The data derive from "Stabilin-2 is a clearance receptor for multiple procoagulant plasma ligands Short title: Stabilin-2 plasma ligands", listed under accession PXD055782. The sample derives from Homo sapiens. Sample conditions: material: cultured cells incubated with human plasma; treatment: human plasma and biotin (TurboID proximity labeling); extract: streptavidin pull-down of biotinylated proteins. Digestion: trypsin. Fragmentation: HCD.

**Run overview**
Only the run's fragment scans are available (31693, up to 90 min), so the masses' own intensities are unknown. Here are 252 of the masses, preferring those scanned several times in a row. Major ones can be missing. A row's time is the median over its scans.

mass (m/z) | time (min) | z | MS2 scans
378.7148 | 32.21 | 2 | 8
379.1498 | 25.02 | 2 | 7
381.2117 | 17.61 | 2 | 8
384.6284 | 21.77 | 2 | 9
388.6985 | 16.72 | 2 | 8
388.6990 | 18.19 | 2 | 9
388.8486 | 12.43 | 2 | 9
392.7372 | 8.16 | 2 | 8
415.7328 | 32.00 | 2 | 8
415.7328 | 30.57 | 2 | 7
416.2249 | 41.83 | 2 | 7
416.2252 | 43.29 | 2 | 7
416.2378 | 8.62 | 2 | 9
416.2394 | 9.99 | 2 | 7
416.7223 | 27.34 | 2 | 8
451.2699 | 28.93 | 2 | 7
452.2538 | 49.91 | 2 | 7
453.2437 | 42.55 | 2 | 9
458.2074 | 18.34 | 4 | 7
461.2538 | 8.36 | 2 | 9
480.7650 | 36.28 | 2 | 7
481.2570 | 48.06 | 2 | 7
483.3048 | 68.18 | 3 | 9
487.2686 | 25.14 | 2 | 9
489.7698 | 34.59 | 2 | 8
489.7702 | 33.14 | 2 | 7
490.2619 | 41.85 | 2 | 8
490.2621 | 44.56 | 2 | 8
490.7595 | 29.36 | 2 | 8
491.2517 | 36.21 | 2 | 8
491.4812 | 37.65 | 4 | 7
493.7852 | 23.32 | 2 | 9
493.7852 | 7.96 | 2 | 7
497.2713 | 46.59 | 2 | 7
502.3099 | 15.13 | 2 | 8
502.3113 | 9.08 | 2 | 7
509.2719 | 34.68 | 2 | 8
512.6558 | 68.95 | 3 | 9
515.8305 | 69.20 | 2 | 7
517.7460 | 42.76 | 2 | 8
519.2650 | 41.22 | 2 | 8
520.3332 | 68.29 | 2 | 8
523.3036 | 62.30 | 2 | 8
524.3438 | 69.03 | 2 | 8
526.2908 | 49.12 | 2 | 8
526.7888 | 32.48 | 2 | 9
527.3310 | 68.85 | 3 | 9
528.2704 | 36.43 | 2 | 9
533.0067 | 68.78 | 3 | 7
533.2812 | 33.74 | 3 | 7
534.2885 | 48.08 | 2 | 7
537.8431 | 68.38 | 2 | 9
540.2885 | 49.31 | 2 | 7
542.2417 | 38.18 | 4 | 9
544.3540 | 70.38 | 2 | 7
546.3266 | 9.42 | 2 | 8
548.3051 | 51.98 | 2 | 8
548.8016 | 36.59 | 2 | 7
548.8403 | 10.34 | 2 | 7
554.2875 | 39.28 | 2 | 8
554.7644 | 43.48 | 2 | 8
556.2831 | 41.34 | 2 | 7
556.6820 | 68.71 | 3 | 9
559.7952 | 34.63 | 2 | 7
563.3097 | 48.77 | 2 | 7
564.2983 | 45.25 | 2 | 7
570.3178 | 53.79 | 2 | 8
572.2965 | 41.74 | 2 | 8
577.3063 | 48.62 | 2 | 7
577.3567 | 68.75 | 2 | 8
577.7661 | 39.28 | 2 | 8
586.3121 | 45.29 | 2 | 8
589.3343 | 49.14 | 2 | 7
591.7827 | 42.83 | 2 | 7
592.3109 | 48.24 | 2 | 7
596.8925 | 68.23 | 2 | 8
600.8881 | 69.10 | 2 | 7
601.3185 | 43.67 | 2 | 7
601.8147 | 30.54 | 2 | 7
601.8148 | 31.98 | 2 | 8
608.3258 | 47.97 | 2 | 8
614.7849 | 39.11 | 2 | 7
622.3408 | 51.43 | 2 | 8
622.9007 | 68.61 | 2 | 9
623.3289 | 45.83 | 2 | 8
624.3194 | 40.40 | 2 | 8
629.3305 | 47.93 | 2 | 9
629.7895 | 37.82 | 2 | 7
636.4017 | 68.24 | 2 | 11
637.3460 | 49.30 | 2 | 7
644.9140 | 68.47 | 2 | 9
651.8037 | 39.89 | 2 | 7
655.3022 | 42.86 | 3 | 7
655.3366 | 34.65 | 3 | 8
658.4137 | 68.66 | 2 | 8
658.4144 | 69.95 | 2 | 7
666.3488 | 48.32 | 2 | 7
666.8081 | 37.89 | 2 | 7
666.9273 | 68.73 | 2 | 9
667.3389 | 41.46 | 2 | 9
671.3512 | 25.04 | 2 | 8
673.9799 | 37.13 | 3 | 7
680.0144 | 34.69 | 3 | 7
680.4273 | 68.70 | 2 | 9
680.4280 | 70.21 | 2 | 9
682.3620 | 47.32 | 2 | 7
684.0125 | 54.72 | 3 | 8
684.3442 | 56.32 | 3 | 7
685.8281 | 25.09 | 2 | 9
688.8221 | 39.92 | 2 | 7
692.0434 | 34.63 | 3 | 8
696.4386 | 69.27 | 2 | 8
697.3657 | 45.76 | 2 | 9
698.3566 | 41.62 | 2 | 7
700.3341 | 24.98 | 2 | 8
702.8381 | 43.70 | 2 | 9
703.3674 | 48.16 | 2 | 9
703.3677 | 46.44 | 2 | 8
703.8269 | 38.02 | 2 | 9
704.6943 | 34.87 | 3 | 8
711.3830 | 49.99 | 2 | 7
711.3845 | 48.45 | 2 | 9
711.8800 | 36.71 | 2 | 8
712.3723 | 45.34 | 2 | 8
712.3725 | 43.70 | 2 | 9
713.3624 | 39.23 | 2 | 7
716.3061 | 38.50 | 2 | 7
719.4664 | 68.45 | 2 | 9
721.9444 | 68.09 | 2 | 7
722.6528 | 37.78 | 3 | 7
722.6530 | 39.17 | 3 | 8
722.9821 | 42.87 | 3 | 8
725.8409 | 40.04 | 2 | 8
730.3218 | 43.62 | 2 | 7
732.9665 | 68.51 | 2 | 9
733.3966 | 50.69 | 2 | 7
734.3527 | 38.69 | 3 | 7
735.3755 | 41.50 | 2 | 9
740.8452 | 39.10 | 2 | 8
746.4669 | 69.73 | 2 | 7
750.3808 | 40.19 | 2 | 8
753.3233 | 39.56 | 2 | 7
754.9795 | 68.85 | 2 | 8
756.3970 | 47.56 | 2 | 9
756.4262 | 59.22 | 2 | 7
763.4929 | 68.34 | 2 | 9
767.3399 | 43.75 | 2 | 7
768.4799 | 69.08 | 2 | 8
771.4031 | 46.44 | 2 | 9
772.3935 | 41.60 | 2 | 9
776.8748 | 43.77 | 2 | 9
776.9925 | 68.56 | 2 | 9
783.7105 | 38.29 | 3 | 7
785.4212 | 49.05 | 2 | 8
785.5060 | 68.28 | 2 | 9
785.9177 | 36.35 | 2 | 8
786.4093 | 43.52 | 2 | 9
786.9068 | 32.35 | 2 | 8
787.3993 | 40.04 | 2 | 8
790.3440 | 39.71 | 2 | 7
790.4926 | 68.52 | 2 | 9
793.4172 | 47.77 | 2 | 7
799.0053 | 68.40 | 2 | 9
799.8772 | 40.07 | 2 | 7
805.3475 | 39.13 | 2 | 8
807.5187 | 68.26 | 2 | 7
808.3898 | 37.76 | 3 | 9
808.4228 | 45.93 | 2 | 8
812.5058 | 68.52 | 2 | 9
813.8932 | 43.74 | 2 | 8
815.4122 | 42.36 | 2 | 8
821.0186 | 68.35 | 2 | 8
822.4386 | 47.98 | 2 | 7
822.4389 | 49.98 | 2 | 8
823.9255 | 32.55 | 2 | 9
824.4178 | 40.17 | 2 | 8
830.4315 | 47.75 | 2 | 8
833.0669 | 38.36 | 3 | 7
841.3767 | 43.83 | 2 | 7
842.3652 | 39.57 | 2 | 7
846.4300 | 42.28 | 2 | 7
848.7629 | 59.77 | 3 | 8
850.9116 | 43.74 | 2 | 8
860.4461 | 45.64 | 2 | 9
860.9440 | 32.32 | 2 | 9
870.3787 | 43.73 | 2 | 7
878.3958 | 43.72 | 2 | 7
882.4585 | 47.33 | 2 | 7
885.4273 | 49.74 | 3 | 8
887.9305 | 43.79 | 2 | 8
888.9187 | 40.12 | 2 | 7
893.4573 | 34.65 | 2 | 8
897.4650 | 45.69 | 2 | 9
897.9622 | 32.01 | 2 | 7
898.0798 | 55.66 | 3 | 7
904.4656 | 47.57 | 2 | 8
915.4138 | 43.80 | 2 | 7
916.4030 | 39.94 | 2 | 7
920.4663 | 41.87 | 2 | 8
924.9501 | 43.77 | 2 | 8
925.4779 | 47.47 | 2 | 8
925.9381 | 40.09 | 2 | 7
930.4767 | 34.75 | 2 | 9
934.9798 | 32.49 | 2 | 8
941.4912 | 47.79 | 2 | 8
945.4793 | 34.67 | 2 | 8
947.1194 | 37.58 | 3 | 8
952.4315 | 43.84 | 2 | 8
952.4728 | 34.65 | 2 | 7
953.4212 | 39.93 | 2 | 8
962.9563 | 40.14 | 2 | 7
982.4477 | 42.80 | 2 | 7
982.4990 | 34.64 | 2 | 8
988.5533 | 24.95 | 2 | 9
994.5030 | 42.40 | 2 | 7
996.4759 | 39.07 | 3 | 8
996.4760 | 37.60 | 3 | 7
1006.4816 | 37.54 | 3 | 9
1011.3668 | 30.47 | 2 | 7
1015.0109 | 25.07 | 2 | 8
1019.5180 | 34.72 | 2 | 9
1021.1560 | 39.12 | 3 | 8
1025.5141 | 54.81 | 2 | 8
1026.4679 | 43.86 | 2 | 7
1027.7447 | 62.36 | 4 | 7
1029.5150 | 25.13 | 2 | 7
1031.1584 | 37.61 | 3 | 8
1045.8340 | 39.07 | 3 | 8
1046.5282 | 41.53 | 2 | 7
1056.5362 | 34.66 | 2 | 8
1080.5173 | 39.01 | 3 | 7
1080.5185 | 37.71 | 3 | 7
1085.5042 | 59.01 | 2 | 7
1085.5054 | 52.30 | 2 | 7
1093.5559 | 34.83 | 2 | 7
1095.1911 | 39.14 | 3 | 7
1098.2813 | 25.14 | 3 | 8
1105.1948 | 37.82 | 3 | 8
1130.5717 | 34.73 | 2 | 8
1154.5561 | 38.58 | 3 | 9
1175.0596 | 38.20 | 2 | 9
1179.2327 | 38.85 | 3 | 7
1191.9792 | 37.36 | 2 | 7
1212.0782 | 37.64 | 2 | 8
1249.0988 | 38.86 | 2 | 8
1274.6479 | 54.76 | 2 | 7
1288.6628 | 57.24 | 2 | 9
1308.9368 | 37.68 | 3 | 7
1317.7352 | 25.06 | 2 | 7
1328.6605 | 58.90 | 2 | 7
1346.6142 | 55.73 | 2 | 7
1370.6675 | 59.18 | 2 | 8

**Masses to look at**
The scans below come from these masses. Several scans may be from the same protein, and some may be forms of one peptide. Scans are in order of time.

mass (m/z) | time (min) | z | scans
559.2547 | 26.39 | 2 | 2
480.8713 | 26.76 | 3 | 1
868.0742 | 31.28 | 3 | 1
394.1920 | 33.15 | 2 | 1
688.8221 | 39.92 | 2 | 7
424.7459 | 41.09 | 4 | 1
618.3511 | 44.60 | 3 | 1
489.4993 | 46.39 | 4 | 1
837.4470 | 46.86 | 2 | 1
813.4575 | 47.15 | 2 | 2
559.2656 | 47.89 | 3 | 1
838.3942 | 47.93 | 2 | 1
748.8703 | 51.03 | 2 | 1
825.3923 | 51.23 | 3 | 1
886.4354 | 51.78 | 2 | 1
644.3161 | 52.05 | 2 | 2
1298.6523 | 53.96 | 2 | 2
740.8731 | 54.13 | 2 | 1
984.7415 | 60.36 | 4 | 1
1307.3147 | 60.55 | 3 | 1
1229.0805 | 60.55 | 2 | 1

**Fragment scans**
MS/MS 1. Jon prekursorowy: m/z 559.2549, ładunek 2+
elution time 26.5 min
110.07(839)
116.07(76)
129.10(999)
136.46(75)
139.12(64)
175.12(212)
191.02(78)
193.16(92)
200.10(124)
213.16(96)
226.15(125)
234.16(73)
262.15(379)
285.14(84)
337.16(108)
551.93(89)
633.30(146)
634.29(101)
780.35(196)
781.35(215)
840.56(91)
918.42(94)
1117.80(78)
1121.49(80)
Proposed peptide: AQHFQEN[+0.9840]SR (confidence 0.98)
From: Propionyl-CoA carboxylase alpha chain, mitochondrial (PCCA, P05165)
Peaks accounted for: 175.12 y1+; 262.15 y2+; 634.29 y5+; 781.35 y6+; 918.42 y7+; 200.10 b2+; 337.16 b3+; 285.14 int. HF; 110.07 imm(H)

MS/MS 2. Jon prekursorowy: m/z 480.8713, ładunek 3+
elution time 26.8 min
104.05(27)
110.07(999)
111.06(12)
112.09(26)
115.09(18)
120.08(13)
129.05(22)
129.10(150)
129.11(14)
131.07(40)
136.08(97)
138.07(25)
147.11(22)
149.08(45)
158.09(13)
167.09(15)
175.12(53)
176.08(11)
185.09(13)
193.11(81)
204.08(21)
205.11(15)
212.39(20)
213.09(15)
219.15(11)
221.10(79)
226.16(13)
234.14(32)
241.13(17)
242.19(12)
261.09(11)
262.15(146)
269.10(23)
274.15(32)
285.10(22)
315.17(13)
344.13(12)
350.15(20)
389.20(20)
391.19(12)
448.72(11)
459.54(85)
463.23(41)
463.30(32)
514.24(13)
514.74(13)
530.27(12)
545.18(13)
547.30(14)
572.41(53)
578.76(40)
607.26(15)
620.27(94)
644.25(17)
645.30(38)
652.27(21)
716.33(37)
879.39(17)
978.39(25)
Proposed peptide: HM[+15.9949]EMYADRESR (confidence 0.99)
From: Acetyl-CoA carboxylase 1 (ACACA, Q13085)
Peaks accounted for: 175.12 y1+; 262.15 y2+; 391.19 y3+; 547.30 y4+; 274.15 y4++; 448.72 y7++; 514.24 y8++; 578.76 y9++; 652.27 y10++; 285.10 b2+; 545.18 b4+; 158.09 y1-NH3+; 530.27 y4-NH3+; 645.30 y5-NH3+; 716.33 y6-NH3+; 879.39 y7-NH3+; 620.27 y10-CH4SO++; 221.10 b2-CH4SO+; 350.15 b3-CH4SO+; 644.25 b5-CH4SO+; 459.54 prec-CH4SO+++; 261.09 int. EM; 104.05 imm(M); 110.07 imm(H); 112.09 imm(R-NH3); 129.11 imm(R); 136.08 imm(Y)

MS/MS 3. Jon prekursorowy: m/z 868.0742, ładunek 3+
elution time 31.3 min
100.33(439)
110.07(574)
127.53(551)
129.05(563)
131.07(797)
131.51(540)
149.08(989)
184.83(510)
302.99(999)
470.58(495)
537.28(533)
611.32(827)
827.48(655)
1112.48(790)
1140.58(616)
Proposed peptide: RVSALNSVHC[+57.0215]EHVEDEGESRYK isolated at M+1 (confidence 0.60); or anything else (confidence 0.40)
From: Acetyl-CoA carboxylase 1 (ACACA, Q13085), if the peptide is right
Peaks accounted for: 1112.48 y9+; 827.48 b8+; 110.07 imm(H)

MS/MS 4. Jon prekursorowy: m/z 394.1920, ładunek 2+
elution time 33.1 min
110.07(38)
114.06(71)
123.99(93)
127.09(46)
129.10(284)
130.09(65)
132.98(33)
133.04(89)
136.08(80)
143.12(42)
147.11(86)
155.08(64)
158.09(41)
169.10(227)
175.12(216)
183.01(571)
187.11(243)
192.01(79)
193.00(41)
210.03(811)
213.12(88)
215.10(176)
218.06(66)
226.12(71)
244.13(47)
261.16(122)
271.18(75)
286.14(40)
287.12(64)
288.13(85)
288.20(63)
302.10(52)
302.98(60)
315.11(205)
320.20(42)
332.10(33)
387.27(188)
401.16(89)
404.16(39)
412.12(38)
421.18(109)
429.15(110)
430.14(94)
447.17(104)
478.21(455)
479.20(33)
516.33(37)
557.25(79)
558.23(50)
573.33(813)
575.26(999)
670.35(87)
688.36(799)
Proposed peptide: [+42.0106]-AVPGC[+57.0215]NK (confidence 0.99)
From: Protein SREK1IP1 (SREK1IP1, Q8N9Q2)
Peaks accounted for: 147.11 y1+; 261.16 y2+; 421.18 y3+; 478.21 y4+; 575.26 y5+; 288.13 y5++; 114.06 b1+; 213.12 b2+; 129.10 y1-H2O+; 130.09 y1-NH3+; 244.13 y2-NH3+; 404.16 y3-NH3+; 558.23 y5-NH3+; 315.11 int. PGC[+57.0215]; 332.10 int. GC[+57.0215]N; 429.15 int. PGC[+57.0215]N; 133.04 imm(C(cam))

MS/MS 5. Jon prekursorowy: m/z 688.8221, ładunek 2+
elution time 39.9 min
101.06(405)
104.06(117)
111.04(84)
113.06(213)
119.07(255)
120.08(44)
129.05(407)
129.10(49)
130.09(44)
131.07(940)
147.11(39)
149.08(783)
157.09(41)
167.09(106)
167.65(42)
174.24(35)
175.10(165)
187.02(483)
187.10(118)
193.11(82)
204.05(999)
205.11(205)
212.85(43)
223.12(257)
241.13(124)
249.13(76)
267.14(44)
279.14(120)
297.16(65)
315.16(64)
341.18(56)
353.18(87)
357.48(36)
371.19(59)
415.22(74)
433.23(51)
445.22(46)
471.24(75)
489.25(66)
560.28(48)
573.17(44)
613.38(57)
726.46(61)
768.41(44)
Proposed peptide: no confident match

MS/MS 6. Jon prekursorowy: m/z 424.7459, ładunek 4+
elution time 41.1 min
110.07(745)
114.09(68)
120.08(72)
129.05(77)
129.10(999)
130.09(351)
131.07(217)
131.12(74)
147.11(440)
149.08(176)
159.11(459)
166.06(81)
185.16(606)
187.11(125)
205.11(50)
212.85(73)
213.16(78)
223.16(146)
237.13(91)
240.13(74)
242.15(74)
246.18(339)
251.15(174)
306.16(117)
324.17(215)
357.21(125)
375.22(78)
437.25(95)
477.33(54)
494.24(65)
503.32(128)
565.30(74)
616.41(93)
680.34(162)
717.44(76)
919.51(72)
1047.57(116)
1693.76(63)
Proposed peptide: IVSVHLQDSTLKEVK (confidence 0.99)
From: Biotin--protein ligase (HLCS, P50747)
Peaks accounted for: 147.11 y1+; 246.18 y2+; 375.22 y3+; 503.32 y4+; 616.41 y5+; 919.51 y8+; 1047.57 y9+; 213.16 b2+; 129.10 y1-H2O+; 130.09 y1-NH3+; 357.21 y3-H2O+; 185.16 a2+; 159.11 int. VS-CO; 187.11 int. VS; 223.16 int. HL-CO; 237.13 int. VH; 242.15 int. LQ; 251.15 int. HL; 306.16 int. SVH-H2O; 324.17 int. SVH; 437.25 int. SVHL; 494.24 int. HLQD; 110.07 imm(H)

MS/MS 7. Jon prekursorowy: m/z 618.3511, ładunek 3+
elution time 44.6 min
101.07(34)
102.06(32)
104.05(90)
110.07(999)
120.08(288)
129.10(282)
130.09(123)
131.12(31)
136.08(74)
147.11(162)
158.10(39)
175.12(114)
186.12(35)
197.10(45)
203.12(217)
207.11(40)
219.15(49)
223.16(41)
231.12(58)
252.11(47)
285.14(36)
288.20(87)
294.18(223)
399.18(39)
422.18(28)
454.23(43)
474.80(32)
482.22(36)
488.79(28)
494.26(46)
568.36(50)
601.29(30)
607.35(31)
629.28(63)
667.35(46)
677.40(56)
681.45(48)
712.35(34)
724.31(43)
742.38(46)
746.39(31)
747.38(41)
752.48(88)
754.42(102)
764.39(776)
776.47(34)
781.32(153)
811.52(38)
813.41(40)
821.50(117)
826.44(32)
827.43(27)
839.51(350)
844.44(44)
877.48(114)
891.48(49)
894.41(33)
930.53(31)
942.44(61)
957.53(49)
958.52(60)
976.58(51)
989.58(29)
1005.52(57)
Proposed peptide: ARQVLIASHLPSYELR (confidence 0.99)
From: Acetyl-CoA carboxylase 1 (ACACA, Q13085)
Peaks accounted for: 175.12 y1+; 288.20 y2+; 667.35 y5+; 764.39 y6+; 877.48 y7+; 568.36 b5+; 681.45 b6+; 752.48 b7+; 839.51 b8+; 976.58 b9+; 488.79 b9++; 746.39 y6-H2O+; 747.38 y6-NH3+; 821.50 b8-H2O+; 811.52 a8+; 101.07 imm(Q); 102.06 imm(E); 110.07 imm(H); 136.08 imm(Y)

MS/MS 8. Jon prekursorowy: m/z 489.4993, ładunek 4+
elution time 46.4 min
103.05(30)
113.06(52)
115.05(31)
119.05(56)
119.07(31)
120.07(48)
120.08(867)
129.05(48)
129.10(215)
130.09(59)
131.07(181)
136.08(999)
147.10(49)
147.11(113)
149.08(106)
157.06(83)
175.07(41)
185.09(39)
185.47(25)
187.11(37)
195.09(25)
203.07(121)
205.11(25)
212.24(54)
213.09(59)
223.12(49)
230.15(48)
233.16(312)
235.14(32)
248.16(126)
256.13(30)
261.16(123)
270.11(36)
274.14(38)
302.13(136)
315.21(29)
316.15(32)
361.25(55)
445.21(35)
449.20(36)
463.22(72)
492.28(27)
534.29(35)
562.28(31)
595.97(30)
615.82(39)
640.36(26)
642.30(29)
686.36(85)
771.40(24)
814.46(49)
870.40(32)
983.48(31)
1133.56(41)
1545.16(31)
Proposed peptide: FLSDVYPDGFKGHMLTK (confidence 0.99)
From: Propionyl-CoA carboxylase alpha chain, mitochondrial (PCCA, P05165)
Peaks accounted for: 147.11 y1+; 248.16 y2+; 361.25 y3+; 492.28 y4+; 686.36 y6+; 814.46 y7+; 615.82 y11++; 261.16 b2+; 463.22 b4+; 562.28 b5+; 129.10 y1-H2O+; 130.09 y1-NH3+; 230.15 y2-H2O+; 445.21 b4-H2O+; 233.16 a2+; 534.29 a5+; 175.07 int. SD-CO; 185.09 int. PD-CO; 195.09 int. GH; 203.07 int. SD; 213.09 int. PD; 270.11 int. PDG; 302.13 int. SDV; 316.15 int. LSD; 120.08 imm(F); 136.08 imm(Y)

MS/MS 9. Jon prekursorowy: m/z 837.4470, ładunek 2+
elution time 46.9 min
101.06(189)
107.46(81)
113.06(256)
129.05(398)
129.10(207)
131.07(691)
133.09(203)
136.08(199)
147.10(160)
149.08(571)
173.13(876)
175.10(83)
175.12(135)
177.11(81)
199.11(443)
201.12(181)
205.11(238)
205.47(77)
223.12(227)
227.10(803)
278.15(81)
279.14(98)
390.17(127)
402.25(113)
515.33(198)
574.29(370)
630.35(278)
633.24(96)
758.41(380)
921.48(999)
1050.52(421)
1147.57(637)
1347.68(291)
Proposed peptide: AVRSIPEYQDINLR (confidence 0.99)
From: Biotin--protein ligase (HLCS, P50747)
Peaks accounted for: 175.12 y1+; 402.25 y3+; 515.33 y4+; 630.35 y5+; 758.41 y6+; 921.48 y7+; 1050.52 y8+; 1147.57 y9+; 574.29 y9++; 1347.68 y11+; 390.17 int. PEY; 136.08 imm(Y)

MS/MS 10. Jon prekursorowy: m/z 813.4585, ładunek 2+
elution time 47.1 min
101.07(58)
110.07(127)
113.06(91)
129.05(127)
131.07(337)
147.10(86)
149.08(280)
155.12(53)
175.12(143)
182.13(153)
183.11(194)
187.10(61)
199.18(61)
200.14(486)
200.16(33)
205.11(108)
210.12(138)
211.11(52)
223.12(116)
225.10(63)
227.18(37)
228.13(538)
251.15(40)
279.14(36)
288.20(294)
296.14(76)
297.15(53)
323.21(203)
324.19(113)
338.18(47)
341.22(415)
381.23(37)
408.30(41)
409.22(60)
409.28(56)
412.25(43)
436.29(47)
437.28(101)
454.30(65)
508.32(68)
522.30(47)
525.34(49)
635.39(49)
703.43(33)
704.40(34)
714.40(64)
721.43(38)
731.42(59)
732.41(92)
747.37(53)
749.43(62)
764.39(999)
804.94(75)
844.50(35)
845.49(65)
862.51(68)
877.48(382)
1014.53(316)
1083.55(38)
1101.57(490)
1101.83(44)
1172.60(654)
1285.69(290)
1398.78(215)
Against scan 7, the neutral mass is about 227.13 Da lighter. The peaks in common include scan 7's y1+, y2+, y6+ and y7+. Moved by the same mass: scan 7's b7+ to 525.34 (b5+ here).
Proposed peptide: QVLIASHLPSYELR (confidence 0.90)
From: Acetyl-CoA carboxylase 1 (ACACA, Q13085)
Peaks accounted for: 175.12 y1+; 288.20 y2+; 764.39 y6+; 877.48 y7+; 1014.53 y8+; 1101.57 y9+; 1172.60 y10+; 1285.69 y11+; 1398.78 y12+; 228.13 b2+; 341.22 b3+; 454.30 b4+; 525.34 b5+; 749.43 b7+; 862.51 b8+; 747.37 y6-NH3+; 1083.55 y9-H2O+; 210.12 b2-H2O+; 211.11 b2-NH3+; 323.21 b3-H2O+; 324.19 b3-NH3+; 436.29 b4-H2O+; 437.28 b4-NH3+; 731.42 b7-H2O+; 732.41 b7-NH3+; 844.50 b8-H2O+; 845.49 b8-NH3+; 101.07 a1+; 200.14 a2+; 804.94 prec-NH3++; 199.18 int. LI-CO; 225.10 int. SH; 227.18 int. LI; 251.15 int. HL; 296.14 int. ASH; 338.18 int. SHL; 409.22 int. IASH; 110.07 imm(H)

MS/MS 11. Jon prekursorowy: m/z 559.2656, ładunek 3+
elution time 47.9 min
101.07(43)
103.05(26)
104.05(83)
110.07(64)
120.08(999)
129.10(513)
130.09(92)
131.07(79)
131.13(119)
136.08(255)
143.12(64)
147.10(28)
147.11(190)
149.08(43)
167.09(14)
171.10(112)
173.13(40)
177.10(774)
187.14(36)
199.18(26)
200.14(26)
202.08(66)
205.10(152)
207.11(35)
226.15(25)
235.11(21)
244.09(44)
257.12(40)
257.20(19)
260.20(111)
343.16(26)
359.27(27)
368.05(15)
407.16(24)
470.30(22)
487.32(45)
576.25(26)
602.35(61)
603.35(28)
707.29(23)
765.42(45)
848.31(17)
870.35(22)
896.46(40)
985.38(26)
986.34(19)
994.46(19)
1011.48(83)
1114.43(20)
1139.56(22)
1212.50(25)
Proposed peptide: GFSGGMKDMYDQVLK (confidence 0.99)
From: Acetyl-CoA carboxylase 1 (ACACA, Q13085) (or a close relative)
Peaks accounted for: 147.11 y1+; 260.20 y2+; 359.27 y3+; 487.32 y4+; 602.35 y5+; 765.42 y6+; 896.46 y7+; 1011.48 y8+; 1139.56 y9+; 205.10 b2+; 129.10 y1-H2O+; 130.09 y1-NH3+; 470.30 y4-NH3+; 994.46 y8-NH3+; 177.10 a2+; 202.08 int. SGG; 207.11 int. FS-CO; 235.11 int. FS; 244.09 int. DQ; 343.16 int. DQV; 101.07 imm(Q); 104.05 imm(M); 120.08 imm(F); 136.08 imm(Y)

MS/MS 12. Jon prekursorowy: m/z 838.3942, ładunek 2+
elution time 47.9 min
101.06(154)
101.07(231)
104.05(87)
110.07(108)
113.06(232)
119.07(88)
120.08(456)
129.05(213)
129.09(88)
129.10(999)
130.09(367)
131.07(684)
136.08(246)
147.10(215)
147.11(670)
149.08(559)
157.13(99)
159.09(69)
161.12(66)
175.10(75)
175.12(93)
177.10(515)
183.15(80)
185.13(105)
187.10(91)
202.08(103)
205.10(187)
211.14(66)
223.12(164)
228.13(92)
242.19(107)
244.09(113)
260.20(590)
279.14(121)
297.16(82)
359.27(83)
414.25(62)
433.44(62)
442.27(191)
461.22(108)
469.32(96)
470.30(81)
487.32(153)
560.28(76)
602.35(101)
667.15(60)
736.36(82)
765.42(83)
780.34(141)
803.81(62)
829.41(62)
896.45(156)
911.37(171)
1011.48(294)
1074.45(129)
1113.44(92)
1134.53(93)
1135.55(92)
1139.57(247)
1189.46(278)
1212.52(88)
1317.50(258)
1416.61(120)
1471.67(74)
The same neutral mass as scan 11, in a different charge state and at about the same time. Recurring here: that scan's y2+, y3+, y4+, y5+, y6+, y7+, y8+ and y9+.
Proposed peptide: GFSGGMKDMYDQVLK (confidence 0.99)
From: Acetyl-CoA carboxylase 1 (ACACA, Q13085) (or a close relative)
Peaks accounted for: 147.11 y1+; 260.20 y2+; 359.27 y3+; 487.32 y4+; 602.35 y5+; 765.42 y6+; 896.45 y7+; 1011.48 y8+; 1139.57 y9+; 1471.67 y13+; 736.36 y13++; 205.10 b2+; 780.34 b8+; 911.37 b9+; 1074.45 b10+; 1189.46 b11+; 1416.61 b13+; 129.10 y1-H2O+; 130.09 y1-NH3+; 242.19 y2-H2O+; 469.32 y4-H2O+; 470.30 y4-NH3+; 177.10 a2+; 202.08 int. SGG; 228.13 int. QV; 244.09 int. DQ; 101.07 imm(Q); 104.05 imm(M); 120.08 imm(F); 136.08 imm(Y)

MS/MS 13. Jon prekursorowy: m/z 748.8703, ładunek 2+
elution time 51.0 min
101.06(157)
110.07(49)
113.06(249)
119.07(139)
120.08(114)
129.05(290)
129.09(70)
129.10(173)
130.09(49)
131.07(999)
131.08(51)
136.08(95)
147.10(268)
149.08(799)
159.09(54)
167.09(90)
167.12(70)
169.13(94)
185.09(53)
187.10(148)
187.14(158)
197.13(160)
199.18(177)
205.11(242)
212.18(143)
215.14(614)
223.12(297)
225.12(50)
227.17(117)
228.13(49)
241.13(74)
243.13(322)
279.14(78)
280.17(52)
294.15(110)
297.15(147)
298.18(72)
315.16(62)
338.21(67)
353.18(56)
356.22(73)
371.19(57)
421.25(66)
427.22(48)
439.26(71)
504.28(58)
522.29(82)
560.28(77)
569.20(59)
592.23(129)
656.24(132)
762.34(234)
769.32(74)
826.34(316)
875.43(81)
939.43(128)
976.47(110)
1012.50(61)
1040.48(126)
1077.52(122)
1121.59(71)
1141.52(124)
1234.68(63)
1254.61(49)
Proposed peptide: EILTTLGLSC[+57.0215]DM[+15.9949]K (confidence 0.99)
From: Biotin--protein ligase (HLCS, P50747)
Peaks accounted for: 294.15 y2+; 569.20 y4+; 656.24 y5+; 769.32 y6+; 826.34 y7+; 939.43 y8+; 1040.48 y9+; 1141.52 y10+; 1254.61 y11+; 243.13 b2+; 356.22 b3+; 129.10 y1-H2O+; 130.09 y1-NH3+; 592.23 y5-CH4SO+; 762.34 y7-CH4SO+; 875.43 y8-CH4SO+; 976.47 y9-CH4SO+; 1077.52 y10-CH4SO+; 225.12 b2-H2O+; 338.21 b3-H2O+; 439.26 b4-H2O+; 215.14 a2+

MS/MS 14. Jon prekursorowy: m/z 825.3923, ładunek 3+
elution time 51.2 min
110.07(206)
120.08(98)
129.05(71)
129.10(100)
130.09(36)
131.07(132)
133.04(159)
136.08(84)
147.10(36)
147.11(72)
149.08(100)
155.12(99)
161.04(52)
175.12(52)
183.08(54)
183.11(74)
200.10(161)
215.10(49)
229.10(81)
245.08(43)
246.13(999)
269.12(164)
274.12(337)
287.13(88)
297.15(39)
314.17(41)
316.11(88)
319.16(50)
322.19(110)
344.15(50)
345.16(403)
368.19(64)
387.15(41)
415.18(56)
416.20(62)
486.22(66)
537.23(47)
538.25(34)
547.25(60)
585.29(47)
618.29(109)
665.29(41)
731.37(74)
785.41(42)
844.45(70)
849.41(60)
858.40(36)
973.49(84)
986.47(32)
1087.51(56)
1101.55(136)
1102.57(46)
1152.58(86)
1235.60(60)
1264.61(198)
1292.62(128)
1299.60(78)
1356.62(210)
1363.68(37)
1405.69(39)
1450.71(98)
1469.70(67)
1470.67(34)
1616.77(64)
Proposed peptide: C[+57.0215]LAAEDVVFIGPDTHAIQAM[+15.9949]GDK (confidence 0.99)
From: Propionyl-CoA carboxylase alpha chain, mitochondrial (PCCA, P05165)
Peaks accounted for: 147.11 y1+; 319.16 y3+; 537.23 y5+; 269.12 y5++; 665.29 y6+; 849.41 y8+; 986.47 y9+; 1087.51 y10+; 1299.60 y12+; 1356.62 y13+; 1469.70 y14+; 1616.77 y15+; 274.12 b2+; 345.16 b3+; 416.20 b4+; 858.40 b8+; 129.10 y1-H2O+; 130.09 y1-NH3+; 785.41 y8-CH4SO+; 1235.60 y12-CH4SO+; 1292.62 y13-CH4SO+; 1470.67 b14-H2O+; 133.04 a1+; 246.13 a2+; 200.10 int. QA; 215.10 int. DV; 245.08 int. ED; 314.17 int. DVV; 316.11 int. AED; 322.19 int. HAI; 344.15 int. EDV; 415.18 int. AEDV; 110.07 imm(H); 120.08 imm(F)

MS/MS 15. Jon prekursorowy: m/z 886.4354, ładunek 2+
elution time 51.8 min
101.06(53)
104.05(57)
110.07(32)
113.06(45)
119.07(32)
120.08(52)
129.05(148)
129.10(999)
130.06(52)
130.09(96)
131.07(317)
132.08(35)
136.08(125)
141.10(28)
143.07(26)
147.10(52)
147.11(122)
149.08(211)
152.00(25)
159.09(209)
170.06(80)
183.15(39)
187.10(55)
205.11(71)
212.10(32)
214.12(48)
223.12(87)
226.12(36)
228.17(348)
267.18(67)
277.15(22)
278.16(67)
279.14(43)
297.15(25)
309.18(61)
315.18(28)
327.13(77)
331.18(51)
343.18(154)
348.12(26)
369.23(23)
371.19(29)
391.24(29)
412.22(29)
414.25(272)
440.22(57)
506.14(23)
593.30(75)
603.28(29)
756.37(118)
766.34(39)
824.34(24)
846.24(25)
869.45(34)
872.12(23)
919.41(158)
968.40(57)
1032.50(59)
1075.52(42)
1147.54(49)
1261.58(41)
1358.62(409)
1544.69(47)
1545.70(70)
Proposed peptide: VKWPNDIYYSDLMK (confidence 0.99)
From: Biotin--protein ligase (HLCS, P50747)
Peaks accounted for: 147.11 y1+; 278.16 y2+; 391.24 y3+; 593.30 y5+; 756.37 y6+; 919.41 y7+; 1032.50 y8+; 1147.54 y9+; 1261.58 y10+; 1358.62 y11+; 1544.69 y12+; 228.17 b2+; 414.25 b3+; 129.10 y1-H2O+; 130.09 y1-NH3+; 327.13 int. PND; 440.22 int. IYY; 603.28 int. PNDIY; 766.34 int. PNDIYY; 104.05 imm(M); 136.08 imm(Y); 159.09 imm(W); 1545.70 y12+ isotope

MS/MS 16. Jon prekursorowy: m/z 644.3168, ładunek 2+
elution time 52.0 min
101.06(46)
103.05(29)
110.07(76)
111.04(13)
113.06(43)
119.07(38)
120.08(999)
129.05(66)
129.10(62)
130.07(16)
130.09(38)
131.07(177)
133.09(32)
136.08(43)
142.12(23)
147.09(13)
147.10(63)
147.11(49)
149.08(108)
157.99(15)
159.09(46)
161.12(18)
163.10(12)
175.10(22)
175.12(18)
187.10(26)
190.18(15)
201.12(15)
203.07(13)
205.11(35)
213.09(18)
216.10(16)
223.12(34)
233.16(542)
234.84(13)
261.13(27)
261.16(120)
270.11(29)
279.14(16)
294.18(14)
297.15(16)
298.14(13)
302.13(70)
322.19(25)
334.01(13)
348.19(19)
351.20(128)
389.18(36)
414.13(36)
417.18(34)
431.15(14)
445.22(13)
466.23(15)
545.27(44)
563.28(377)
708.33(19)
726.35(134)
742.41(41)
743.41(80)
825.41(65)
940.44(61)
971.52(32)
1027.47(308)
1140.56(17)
Proposed peptide: FLSDVYPDGFK (confidence 0.99)
From: Propionyl-CoA carboxylase alpha chain, mitochondrial (PCCA, P05165)
Peaks accounted for: 147.11 y1+; 294.18 y2+; 351.20 y3+; 466.23 y4+; 563.28 y5+; 726.35 y6+; 825.41 y7+; 940.44 y8+; 1027.47 y9+; 1140.56 y10+; 261.16 b2+; 348.19 b3+; 129.10 y1-H2O+; 130.09 y1-NH3+; 545.27 y5-H2O+; 708.33 y6-H2O+; 233.16 a2+; 201.12 int. LS; 203.07 int. SD; 213.09 int. PD; 270.11 int. PDG; 302.13 int. SDV; 417.18 int. PDGF; 120.08 imm(F); 136.08 imm(Y)

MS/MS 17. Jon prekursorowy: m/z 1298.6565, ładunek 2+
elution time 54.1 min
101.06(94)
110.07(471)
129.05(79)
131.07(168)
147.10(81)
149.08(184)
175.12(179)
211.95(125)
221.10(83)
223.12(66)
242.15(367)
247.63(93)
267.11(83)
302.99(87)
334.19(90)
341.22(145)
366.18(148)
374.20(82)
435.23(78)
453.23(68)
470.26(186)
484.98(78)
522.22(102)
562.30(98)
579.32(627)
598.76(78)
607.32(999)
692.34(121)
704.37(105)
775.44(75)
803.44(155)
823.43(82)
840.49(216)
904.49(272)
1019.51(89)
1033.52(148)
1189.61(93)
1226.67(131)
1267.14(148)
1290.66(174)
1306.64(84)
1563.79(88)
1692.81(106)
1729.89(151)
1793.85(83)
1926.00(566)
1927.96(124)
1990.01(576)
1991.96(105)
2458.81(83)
Proposed peptide: LQVEHPVTEC[+57.0215]ITGLDLVQEM[+15.9949]IR (confidence 0.99)
From: Propionyl-CoA carboxylase alpha chain, mitochondrial (PCCA, P05165)
Peaks accounted for: 175.12 y1+; 435.23 y3+; 692.34 y5+; 1019.51 y8+; 1189.61 y10+; 1290.66 y11+; 1563.79 y13+; 1793.85 y15+; 1990.01 y17+; 242.15 b2+; 341.22 b3+; 470.26 b4+; 607.32 b5+; 704.37 b6+; 803.44 b7+; 904.49 b8+; 1033.52 b9+; 1306.64 b11+; 1692.81 b15+; 840.49 y7-CH4SO+; 1226.67 y11-CH4SO+; 1926.00 y17-CH4SO+; 453.23 b4-NH3+; 579.32 a5+; 775.44 a7+; 267.11 int. EH; 334.19 int. HPV; 366.18 int. VEH; 110.07 imm(H)

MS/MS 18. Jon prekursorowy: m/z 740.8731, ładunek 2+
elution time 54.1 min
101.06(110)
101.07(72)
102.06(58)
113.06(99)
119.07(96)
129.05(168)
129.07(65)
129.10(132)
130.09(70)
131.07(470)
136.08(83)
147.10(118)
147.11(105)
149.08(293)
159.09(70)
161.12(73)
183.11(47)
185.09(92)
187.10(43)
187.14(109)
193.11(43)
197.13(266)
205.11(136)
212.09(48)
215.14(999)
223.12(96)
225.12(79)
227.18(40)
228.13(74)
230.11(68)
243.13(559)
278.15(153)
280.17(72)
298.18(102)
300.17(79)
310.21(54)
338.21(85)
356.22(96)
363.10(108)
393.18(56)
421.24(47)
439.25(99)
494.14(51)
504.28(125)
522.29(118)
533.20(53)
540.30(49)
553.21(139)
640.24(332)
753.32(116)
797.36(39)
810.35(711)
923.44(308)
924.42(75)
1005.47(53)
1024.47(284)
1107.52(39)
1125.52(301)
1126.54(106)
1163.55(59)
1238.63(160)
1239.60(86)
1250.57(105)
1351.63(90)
Compared with scan 13, the neutral mass is about 15.99 Da lighter. Shared peaks include scan 13's b2+ and b3+. Moved by the same mass: that scan's y2+ to 278.15, y4+ to 553.21, y5+ to 640.24, y6+ to 753.32, y7+ to 810.35.
Proposed peptide: EILTTLGLSC[+57.0215]DMK (confidence 0.99)
From: Biotin--protein ligase (HLCS, P50747)
Peaks accounted for: 147.11 y1+; 278.15 y2+; 393.18 y3+; 553.21 y4+; 640.24 y5+; 753.32 y6+; 810.35 y7+; 923.44 y8+; 1024.47 y9+; 1125.52 y10+; 1238.63 y11+; 243.13 b2+; 356.22 b3+; 129.10 y1-H2O+; 130.09 y1-NH3+; 1107.52 y10-H2O+; 225.12 b2-H2O+; 338.21 b3-H2O+; 439.25 b4-H2O+; 540.30 b5-H2O+; 102.06 a1+; 215.14 a2+; 227.18 int. IL; 363.10 int. SC[+57.0215]D; 494.14 int. SC[+57.0215]DM

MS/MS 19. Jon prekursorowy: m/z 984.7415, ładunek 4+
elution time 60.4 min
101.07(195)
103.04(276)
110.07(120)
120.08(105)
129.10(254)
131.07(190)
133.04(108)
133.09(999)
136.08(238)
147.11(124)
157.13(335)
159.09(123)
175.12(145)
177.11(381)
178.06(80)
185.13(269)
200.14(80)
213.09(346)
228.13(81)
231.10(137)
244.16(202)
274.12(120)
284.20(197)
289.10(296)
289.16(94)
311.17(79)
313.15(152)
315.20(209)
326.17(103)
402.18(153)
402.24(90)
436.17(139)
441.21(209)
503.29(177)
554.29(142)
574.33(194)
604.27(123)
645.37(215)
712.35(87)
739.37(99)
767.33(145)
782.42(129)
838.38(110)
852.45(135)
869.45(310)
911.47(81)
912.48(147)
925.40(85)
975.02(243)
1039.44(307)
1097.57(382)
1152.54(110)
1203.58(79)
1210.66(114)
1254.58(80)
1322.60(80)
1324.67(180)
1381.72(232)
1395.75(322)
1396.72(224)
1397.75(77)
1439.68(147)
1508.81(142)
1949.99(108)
Proposed peptide: KEM[+15.9949]AQYASNITSVLC[+57.0215]QFPSQQIANILDSHAATLNR (confidence 0.99)
From: Acetyl-CoA carboxylase 1 (ACACA, Q13085)
Peaks accounted for: 175.12 y1+; 289.16 y2+; 402.24 y3+; 503.29 y4+; 574.33 y5+; 645.37 y6+; 782.42 y7+; 869.45 y8+; 1097.57 y10+; 1210.66 y11+; 1324.67 y12+; 1395.75 y13+; 1508.81 y14+; 975.02 y18++; 604.27 b5+; 767.33 b6+; 838.38 b7+; 925.40 b8+; 1039.44 b9+; 1152.54 b10+; 1439.68 b13+; 852.45 y8-NH3+; 1322.60 b12-H2O+; 313.15 int. PSQ; 402.18 int. LC[+57.0215]Q; 436.17 int. C[+57.0215]QF; 441.21 int. PSQQ; 554.29 int. PSQQI; 101.07 imm(Q); 110.07 imm(H); 120.08 imm(F); 133.04 imm(C(cam)); 136.08 imm(Y)

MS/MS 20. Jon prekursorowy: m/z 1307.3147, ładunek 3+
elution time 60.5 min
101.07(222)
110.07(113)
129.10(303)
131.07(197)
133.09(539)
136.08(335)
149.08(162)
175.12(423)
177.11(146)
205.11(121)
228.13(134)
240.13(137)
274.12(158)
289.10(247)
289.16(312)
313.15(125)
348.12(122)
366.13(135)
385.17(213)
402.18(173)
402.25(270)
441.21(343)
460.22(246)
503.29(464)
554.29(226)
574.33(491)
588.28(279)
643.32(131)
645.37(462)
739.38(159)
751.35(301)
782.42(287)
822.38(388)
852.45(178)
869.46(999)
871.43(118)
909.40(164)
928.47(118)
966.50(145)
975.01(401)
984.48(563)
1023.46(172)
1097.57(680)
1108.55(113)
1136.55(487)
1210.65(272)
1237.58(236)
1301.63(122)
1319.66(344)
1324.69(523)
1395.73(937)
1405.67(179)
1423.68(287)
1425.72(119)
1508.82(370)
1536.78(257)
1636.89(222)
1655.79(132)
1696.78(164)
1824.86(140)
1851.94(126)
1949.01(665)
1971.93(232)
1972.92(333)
Compared with scan 19, this peptide measures about 16.01 Da lighter. Recurring here: scan 19's y7+, y8+, y10+, y11+, y12+, y13+, y14+ and y18++. Moved by the same mass: scan 19's b7+ to 822.38, b8+ to 909.40, b10+ to 1136.55, b13+ to 1423.68.
Proposed peptide: KEMAQYASNITSVLC[+57.0215]QFPSQQIANILDSHAATLNR (confidence 0.99)
From: Acetyl-CoA carboxylase 1 (ACACA, Q13085)
Peaks accounted for: 175.12 y1+; 289.16 y2+; 402.25 y3+; 503.29 y4+; 574.33 y5+; 645.37 y6+; 782.42 y7+; 869.46 y8+; 984.48 y9+; 1097.57 y10+; 1210.65 y11+; 1324.69 y12+; 1395.73 y13+; 1508.82 y14+; 1636.89 y15+; 1851.94 y17+; 1949.01 y18+; 975.01 y18++; 460.22 b4+; 588.28 b5+; 751.35 b6+; 822.38 b7+; 909.40 b8+; 1023.46 b9+; 1136.55 b10+; 1237.58 b11+; 1423.68 b13+; 1536.78 b14+; 1696.78 b15+; 1824.86 b16+; 1971.93 b17+; 966.50 y18-NH3++; 240.13 b2-H2O+; 1405.67 b13-H2O+; 1108.55 a10+; 1301.63 prec-NH3+++; 228.13 int. NI; 274.12 int. LC[+57.0215]; 289.10 int. C[+57.0215]Q; 313.15 int. PSQ; 402.18 int. LC[+57.0215]Q; 441.21 int. PSQQ; 554.29 int. PSQQI; 101.07 imm(Q); 110.07 imm(H); 136.08 imm(Y); 1972.92 b17+ isotope

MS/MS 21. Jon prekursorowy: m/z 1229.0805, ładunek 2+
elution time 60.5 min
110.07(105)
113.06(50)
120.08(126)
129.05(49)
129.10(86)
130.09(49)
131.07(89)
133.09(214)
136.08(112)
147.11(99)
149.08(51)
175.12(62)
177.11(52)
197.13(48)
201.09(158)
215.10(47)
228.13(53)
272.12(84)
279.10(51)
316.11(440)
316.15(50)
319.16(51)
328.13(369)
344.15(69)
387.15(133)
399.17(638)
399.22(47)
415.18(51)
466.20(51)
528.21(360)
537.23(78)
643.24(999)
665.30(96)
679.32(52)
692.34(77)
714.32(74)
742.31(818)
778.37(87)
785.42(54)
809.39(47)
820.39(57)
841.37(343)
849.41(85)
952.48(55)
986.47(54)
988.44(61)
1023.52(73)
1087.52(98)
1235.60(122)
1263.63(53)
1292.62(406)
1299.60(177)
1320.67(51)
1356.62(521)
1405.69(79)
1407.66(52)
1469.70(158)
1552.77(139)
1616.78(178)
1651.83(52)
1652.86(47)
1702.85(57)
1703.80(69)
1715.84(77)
Compared with scan 14, the neutral mass is about 17.01 Da lighter. Shared peaks include that scan's y6+, y8+, y9+, y10+, y12+, y13+, y14+ and y15+. Moved by the same mass: scan 14's b8+ to 841.37.
Proposed peptide: C[+39.9949]LAAEDVVFIGPDTHAIQAM[+15.9949]GDK (confidence 0.70); or anything else (confidence 0.30)
From: Propionyl-CoA carboxylase alpha chain, mitochondrial (PCCA, P05165), if the peptide is right
Peaks accounted for: 147.11 y1+; 319.16 y3+; 466.20 y4+; 537.23 y5+; 665.30 y6+; 778.37 y7+; 849.41 y8+; 986.47 y9+; 1087.52 y10+; 1299.60 y12+; 1356.62 y13+; 1469.70 y14+; 1616.78 y15+; 1715.84 y16+; 328.13 b3+; 399.17 b4+; 528.21 b5+; 643.24 b6+; 742.31 b7+; 841.37 b8+; 988.44 b9+; 129.10 y1-H2O+; 130.09 y1-NH3+; 785.42 y8-CH4SO+; 1023.52 y10-CH4SO+; 1235.60 y12-CH4SO+; 1292.62 y13-CH4SO+; 1552.77 y15-CH4SO+; 201.09 int. AE; 215.10 int. DV; 272.12 int. AAE; 316.11 int. AED; 344.15 int. EDV; 387.15 int. AAED; 415.18 int. AEDV; 110.07 imm(H); 120.08 imm(F)

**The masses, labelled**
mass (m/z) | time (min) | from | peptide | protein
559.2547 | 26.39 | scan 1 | AQHFQEN[+0.9840]SR | PCCA
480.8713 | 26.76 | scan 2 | HM[+15.9949]EMYADRESR | ACACA
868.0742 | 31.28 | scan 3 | RVSALNSVHC[+57.0215]EHVEDEGESRYK isolated at M+1 (uncertain) | ACACA, if the peptide is right
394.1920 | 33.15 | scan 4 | [+42.0106]-AVPGC[+57.0215]NK | SREK1IP1
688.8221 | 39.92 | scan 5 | unknown | -
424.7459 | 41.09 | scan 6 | IVSVHLQDSTLKEVK | HLCS
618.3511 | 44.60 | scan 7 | ARQVLIASHLPSYELR | ACACA
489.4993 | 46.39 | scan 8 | FLSDVYPDGFKGHMLTK | PCCA
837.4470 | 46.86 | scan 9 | AVRSIPEYQDINLR | HLCS
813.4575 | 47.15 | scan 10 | QVLIASHLPSYELR | ACACA
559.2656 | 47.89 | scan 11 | GFSGGMKDMYDQVLK | ACACA (or a close relative)
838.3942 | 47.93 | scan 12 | GFSGGMKDMYDQVLK | ACACA (or a close relative)
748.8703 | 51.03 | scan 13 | EILTTLGLSC[+57.0215]DM[+15.9949]K | HLCS
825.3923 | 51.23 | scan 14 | C[+57.0215]LAAEDVVFIGPDTHAIQAM[+15.9949]GDK | PCCA
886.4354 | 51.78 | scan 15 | VKWPNDIYYSDLMK | HLCS
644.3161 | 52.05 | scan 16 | FLSDVYPDGFK | PCCA
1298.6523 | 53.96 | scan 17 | LQVEHPVTEC[+57.0215]ITGLDLVQEM[+15.9949]IR | PCCA
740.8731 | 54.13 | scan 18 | EILTTLGLSC[+57.0215]DMK | HLCS
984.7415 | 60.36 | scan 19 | KEM[+15.9949]AQYASNITSVLC[+57.0215]QFPSQQIANILDSHAATLNR | ACACA
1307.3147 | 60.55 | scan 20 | KEMAQYASNITSVLC[+57.0215]QFPSQQIANILDSHAATLNR | ACACA
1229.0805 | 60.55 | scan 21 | C[+39.9949]LAAEDVVFIGPDTHAIQAM[+15.9949]GDK (uncertain) | PCCA, if the peptide is right

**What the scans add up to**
- Scans 1, 8, 14, 16 and 17: 5 peptides of Propionyl-CoA carboxylase alpha chain, mitochondrial (PCCA, P05165). These scans cover residues 155-177, 354-375, 503-519 and 540-548 of its 728 residues. Scan 21 may belong here too.
- Scans 2, 7, 10, 11, 12, 19 and 20: 5 peptides of Acetyl-CoA carboxylase 1 (ACACA, Q13085). These scans cover residues 920-954, 1081-1096, 2048-2062 and 2104-2114 of its 2346 residues. 1 of the peptides could also come from a close relative. Scan 3 may belong here too.
- Scans 6, 9, 13, 15 and 18: 4 peptides of Biotin--protein ligase (HLCS, P50747). These scans cover residues 16-30, 366-378 and 552-579 of its 726 residues.